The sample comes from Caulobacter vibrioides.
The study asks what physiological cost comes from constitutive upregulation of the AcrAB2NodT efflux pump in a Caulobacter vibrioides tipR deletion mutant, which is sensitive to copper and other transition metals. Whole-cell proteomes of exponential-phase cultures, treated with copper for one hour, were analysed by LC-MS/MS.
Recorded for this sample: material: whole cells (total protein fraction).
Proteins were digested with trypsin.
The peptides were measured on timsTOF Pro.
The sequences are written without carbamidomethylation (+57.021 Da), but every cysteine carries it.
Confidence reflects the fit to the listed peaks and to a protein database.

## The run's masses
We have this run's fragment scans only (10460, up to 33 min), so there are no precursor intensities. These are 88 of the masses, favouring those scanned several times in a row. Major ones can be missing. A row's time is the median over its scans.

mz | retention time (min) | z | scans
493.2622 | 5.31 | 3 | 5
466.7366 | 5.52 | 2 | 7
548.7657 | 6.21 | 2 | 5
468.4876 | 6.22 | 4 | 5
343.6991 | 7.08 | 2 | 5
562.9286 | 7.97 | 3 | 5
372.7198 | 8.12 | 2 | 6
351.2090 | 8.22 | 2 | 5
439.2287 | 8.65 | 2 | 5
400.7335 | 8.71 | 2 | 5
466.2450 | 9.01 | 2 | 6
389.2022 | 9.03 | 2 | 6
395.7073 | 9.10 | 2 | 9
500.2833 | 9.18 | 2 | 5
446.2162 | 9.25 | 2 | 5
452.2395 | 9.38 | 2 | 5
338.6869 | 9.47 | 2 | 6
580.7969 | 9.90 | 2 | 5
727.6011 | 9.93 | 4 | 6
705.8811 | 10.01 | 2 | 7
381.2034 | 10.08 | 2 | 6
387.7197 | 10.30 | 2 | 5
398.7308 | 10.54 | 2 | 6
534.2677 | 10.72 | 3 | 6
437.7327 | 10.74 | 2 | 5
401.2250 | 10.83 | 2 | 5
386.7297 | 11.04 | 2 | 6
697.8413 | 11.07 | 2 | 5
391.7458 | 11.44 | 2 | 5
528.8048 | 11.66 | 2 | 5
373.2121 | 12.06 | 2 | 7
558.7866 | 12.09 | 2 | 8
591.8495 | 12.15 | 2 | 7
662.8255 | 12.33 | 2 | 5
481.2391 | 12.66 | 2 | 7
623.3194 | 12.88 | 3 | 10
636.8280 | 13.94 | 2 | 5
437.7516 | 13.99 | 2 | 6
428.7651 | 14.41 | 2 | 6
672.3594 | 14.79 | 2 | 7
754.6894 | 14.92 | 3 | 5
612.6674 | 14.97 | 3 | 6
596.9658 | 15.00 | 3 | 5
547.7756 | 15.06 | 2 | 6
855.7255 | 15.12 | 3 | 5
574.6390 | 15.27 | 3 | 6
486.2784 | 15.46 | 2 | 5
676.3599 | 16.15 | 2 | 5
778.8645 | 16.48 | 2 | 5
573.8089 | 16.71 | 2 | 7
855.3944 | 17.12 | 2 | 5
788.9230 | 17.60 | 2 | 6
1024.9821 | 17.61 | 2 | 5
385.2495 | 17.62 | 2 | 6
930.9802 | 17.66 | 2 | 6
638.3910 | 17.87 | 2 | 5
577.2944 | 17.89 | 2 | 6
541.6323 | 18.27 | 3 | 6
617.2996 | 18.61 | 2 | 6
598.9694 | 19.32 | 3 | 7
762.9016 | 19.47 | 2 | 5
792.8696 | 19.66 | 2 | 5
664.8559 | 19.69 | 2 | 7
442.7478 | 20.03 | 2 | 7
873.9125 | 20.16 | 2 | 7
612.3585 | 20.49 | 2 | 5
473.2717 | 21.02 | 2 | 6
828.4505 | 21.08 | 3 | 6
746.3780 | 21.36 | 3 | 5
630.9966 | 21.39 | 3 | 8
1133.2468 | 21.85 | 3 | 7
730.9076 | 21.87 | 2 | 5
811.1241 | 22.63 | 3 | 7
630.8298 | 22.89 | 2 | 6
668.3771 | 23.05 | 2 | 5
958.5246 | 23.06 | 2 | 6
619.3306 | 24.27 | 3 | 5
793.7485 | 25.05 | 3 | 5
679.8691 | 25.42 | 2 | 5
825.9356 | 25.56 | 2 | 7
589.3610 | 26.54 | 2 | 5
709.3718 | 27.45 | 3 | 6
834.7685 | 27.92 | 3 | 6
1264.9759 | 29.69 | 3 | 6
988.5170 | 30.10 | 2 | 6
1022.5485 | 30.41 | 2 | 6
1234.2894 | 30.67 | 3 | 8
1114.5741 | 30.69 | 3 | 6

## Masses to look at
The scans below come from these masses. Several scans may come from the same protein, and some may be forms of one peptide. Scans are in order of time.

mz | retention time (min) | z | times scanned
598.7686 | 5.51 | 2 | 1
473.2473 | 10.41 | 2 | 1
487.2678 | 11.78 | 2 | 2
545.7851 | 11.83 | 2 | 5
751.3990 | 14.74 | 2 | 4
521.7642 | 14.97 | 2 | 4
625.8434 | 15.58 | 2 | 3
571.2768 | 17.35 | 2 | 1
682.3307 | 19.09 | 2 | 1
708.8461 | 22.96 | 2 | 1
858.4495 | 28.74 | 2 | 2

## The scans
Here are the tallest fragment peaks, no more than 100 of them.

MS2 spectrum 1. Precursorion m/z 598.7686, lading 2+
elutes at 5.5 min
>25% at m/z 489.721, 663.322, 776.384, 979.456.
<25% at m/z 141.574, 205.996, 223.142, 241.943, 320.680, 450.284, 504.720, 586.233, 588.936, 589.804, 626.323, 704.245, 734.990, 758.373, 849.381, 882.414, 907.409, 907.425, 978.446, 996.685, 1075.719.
Ions assigned:
776.384,y6
907.425,y7
978.446,y8
758.373,y6-H2O
Assignment: SMAMNEEEKK (confidence 0.90)

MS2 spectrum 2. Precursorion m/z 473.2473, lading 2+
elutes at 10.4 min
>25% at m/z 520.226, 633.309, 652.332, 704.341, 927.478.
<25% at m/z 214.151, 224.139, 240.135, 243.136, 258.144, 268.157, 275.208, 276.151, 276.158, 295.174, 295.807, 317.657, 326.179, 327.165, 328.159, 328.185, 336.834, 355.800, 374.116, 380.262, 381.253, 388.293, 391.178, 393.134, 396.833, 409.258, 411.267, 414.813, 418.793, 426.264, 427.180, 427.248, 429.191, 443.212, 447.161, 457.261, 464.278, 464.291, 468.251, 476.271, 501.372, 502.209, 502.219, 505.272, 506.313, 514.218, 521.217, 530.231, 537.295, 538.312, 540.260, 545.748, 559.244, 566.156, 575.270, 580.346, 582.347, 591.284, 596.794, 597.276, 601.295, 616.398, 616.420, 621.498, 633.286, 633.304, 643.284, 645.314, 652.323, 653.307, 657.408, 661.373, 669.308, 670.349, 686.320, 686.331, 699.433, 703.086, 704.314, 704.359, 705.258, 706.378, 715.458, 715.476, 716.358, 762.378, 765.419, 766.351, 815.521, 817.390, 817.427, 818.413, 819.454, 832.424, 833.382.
Ions assigned:
276.158,y2
391.178,y3
520.226,y4
633.309,y5
704.341,y6
817.427,y7
426.264,b4
670.349,b6
258.144,y2-H2O
502.219,y4-H2O
686.331,y6-H2O
224.139,b2-H2O
295.174,b3-H2O
537.295,b5-H2O
652.332,b6-H2O
653.307,b6-NH3
214.151,a2
243.136,LE internal
374.116,EDE internal
Assignment: QIALEDEK (confidence 0.99)

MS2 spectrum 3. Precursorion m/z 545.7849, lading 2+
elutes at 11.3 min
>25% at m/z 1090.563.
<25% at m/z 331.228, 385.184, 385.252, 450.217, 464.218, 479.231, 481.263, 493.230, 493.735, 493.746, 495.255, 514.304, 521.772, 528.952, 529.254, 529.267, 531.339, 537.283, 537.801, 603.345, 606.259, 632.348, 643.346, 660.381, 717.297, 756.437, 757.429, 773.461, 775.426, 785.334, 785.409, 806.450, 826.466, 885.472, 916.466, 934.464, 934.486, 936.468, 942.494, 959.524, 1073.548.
Ions assigned:
531.339,y4
660.381,y5
773.461,y6
959.524,y8
916.466,b8
514.304,y4-NH3
643.346,y5-NH3
756.437,y6-NH3
885.472,y7-NH3
942.494,y8-NH3
450.217,b8-NH3^2
537.283,prec-NH3^2
Assignment: MGELESLRR (confidence 0.99)

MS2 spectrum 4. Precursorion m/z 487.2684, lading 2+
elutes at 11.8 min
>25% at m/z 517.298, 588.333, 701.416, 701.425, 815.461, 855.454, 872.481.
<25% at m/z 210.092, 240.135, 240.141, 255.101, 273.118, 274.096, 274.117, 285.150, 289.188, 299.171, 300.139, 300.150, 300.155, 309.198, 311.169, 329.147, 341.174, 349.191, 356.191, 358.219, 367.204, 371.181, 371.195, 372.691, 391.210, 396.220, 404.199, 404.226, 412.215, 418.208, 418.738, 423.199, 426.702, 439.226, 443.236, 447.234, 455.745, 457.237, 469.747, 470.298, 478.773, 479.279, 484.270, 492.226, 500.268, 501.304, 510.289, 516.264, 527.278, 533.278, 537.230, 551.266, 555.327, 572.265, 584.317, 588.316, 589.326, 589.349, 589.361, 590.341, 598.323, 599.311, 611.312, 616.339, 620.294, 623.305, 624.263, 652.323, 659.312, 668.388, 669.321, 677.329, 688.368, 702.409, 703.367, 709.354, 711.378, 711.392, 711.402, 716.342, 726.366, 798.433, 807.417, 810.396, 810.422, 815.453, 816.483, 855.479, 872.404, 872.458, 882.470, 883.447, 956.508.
Ions assigned:
289.188,y3
517.298,y5
588.333,y6
701.416,y7
815.461,y8
872.481,y9
273.118,b3
457.237,b5
500.268,y5-NH3
798.433,y8-NH3
855.454,y9-NH3
439.226,b5-H2O
810.396,b9-NH3
299.171,NLA internal
300.155,ALD internal
356.191,GNLA internal
Assignment: TGNLALDAAK (confidence 0.99)

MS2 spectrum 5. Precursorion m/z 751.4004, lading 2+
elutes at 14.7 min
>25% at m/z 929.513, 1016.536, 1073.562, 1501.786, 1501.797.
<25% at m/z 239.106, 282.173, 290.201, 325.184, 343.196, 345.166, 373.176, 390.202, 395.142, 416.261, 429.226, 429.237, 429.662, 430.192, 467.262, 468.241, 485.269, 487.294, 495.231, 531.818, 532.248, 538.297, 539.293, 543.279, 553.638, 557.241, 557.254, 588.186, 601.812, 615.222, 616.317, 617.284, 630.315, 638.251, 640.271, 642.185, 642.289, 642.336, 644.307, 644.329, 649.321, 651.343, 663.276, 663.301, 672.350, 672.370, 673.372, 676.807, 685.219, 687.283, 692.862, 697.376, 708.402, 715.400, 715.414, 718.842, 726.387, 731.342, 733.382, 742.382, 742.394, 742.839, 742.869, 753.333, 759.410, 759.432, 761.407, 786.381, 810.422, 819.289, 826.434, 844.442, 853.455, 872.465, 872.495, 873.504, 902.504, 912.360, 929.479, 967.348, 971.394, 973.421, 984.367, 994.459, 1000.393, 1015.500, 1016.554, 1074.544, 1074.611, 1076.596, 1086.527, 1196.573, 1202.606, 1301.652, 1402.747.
Ions assigned: nothing assigned
Assignment: unassigned

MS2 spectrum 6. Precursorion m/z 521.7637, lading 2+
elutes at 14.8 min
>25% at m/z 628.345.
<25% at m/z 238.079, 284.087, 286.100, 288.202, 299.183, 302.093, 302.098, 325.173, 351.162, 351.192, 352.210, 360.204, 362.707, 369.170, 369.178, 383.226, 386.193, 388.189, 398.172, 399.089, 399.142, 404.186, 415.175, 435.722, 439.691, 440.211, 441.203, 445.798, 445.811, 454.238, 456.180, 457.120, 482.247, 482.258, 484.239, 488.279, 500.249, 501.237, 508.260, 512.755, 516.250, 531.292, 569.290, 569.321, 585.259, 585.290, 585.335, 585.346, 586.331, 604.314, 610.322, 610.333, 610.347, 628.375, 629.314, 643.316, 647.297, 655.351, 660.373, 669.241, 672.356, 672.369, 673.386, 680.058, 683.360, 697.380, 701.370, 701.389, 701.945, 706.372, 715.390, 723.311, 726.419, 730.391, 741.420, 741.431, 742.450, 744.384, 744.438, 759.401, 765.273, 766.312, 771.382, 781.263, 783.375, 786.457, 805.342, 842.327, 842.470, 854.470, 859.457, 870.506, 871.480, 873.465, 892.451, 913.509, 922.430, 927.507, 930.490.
Ions assigned:
531.292,y5
628.345,y6
741.431,y7
302.098,b3
415.175,b4
362.707,y7-NH3^2
484.239,y9-H2O^2
284.087,b3-H2O
512.755,prec-H2O^2
Assignment: GDELPPGVMK (confidence 0.90)

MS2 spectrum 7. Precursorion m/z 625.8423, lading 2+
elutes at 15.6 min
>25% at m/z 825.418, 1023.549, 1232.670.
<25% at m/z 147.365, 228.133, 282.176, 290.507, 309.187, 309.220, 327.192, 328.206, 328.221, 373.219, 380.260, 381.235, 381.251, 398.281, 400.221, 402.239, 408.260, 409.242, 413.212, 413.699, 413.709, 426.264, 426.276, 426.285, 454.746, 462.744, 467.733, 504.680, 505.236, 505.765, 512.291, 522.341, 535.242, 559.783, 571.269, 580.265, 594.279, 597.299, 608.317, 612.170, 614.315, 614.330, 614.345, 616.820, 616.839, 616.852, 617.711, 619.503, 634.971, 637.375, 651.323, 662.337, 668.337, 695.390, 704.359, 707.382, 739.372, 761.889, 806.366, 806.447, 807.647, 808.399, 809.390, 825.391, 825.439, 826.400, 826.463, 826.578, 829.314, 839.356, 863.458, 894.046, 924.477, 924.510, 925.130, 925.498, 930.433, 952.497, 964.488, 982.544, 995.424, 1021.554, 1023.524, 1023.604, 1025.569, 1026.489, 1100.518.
Ions assigned:
402.239,y4
614.330,y6
825.418,y8
413.212,y8^2
924.477,y9
462.744,y9^2
1023.549,y10
512.291,y10^2
228.133,b2
426.276,b4
637.375,b6
597.299,y6-NH3
808.399,y8-NH3
309.187,b3-H2O
408.260,b4-H2O
409.242,b4-NH3
616.839,prec-H2O^2
Assignment: QVVVPNPDVAGR (confidence 0.90)

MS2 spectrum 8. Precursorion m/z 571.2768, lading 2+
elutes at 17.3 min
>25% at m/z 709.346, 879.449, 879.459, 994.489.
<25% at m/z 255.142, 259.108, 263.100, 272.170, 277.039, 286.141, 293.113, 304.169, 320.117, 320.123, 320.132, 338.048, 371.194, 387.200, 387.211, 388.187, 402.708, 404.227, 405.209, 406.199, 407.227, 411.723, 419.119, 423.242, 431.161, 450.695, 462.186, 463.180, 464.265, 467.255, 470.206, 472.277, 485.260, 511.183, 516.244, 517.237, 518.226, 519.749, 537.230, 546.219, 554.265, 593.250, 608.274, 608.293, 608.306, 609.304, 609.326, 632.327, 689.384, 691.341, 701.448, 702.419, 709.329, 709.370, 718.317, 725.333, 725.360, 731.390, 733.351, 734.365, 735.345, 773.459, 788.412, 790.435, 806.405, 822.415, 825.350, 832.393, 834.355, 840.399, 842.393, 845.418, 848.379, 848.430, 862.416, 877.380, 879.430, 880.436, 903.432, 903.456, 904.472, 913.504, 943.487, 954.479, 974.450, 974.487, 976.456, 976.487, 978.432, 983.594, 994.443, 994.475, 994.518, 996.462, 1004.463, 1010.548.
Ions assigned:
608.306,y5
709.346,y6
411.723,y7^2
879.459,y8
994.489,y9
263.100,b2
320.123,b3
848.379,b8
404.227,y3-H2O
405.209,y3-NH3
691.341,y6-H2O
976.487,y9-H2O
516.244,b5-H2O
978.432,b9-NH3
286.141,DGL internal
Assignment: FDGLTGEQFK (confidence 0.99)

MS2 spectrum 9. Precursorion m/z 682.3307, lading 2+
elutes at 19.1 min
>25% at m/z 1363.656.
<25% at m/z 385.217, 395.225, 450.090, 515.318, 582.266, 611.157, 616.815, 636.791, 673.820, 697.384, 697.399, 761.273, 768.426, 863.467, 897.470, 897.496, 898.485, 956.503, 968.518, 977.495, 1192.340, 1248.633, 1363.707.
Ions assigned:
977.495,y8
1248.633,y10
385.217,y3-NH3
761.273,b6-NH3
673.820,prec-NH3^2
1363.656,prec
Assignment: DRDDEFAILNR (confidence 0.60)

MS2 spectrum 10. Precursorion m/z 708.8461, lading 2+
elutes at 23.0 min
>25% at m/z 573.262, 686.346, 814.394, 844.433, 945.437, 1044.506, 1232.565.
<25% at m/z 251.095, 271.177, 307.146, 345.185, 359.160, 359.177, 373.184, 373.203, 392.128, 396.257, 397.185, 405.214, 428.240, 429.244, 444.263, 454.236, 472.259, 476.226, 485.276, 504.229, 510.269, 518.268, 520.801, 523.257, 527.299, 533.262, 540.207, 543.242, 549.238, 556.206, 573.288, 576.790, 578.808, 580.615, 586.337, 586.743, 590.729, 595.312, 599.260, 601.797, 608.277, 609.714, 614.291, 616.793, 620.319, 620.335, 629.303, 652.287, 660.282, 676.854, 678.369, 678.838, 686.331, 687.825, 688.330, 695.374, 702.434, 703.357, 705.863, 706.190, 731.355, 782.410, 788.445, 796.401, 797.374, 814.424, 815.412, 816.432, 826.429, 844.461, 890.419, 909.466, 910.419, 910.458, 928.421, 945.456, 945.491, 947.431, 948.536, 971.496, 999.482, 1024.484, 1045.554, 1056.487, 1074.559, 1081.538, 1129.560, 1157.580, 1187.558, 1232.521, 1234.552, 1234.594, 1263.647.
Ions assigned:
573.262,y5
686.346,y6
814.394,y7
945.437,y8
1044.506,y9
1232.565,y11
616.793,y11^2
373.184,b4
472.259,b5
731.355,b7
844.433,b8
796.401,y7-H2O
797.374,y7-NH3
928.421,y8-NH3
608.277,y11-NH3^2
454.236,b5-H2O
826.429,b8-H2O
444.263,a5
703.357,a7
Assignment: ALGMVMQLPEGDR (confidence 0.99)

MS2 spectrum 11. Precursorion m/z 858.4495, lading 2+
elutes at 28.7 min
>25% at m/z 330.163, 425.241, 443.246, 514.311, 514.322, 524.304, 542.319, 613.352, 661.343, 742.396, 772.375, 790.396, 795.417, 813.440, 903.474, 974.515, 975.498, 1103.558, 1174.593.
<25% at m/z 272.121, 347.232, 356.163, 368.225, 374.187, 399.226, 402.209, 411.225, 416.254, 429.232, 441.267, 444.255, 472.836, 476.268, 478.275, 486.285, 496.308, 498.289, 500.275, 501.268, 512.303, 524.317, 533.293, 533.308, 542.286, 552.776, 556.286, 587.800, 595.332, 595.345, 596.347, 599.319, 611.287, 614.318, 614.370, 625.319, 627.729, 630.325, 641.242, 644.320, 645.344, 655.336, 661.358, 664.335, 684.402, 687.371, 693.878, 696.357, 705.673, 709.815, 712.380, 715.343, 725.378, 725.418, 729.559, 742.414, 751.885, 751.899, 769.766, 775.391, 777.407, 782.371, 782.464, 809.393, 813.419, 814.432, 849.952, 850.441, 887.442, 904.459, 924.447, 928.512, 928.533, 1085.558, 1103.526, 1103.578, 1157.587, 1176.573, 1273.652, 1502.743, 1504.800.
Ions assigned:
347.232,y3
476.268,y4
533.293,y5
661.358,y6
790.396,y7
903.474,y8
974.515,y9
1103.558,y10
1174.593,y11
587.800,y11^2
1273.652,y12
693.878,y13^2
330.163,b3
443.246,b4
542.319,b5
613.352,b6
742.396,b7
813.440,b8
644.320,y6-NH3
772.375,y7-H2O
1085.558,y10-H2O
1157.587,y11-NH3
425.241,b4-H2O
524.304,b5-H2O
595.345,b6-H2O
795.417,b8-H2O
514.322,a5
849.952,prec-NH3^2
399.226,DLVA internal
Assignment: TLDLVAEALEQGETVK (confidence 0.99)

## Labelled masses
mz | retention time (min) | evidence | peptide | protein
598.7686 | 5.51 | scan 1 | SMAMNEEEKK | ftsH
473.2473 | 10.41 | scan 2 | QIALEDEK | rpoB
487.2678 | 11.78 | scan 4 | TGNLALDAAK | gpmA
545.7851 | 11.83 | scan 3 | MGELESLRR | rpoB
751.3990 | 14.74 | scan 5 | unlabelled | -
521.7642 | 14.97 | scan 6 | GDELPPGVMK | rpoB
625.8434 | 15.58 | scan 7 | QVVVPNPDVAGR | ftsH
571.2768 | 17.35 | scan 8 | FDGLTGEQFK | rpoB
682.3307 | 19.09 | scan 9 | DRDDEFAILNR (uncertain) | rpoB, if the peptide is right
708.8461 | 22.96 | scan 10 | ALGMVMQLPEGDR | ftsH
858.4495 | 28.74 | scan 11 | TLDLVAEALEQGETVK | ihfA

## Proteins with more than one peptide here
- Scans 1, 7 and 10: 3 peptides of ATP-dependent zinc metalloprotease FtsH (ftsH, B8H444). These scans cover residues 315-326, 399-408 and 441-453 of its 626 residues.
- Scans 2, 3, 6 and 8: 4 peptides of DNA-directed RNA polymerase subunit beta (rpoB, Q9AAU2). These scans cover residues 1017-1024, 1026-1034, 1057-1066 and 1227-1236 of its 1356 residues. Scan 9 may belong here too.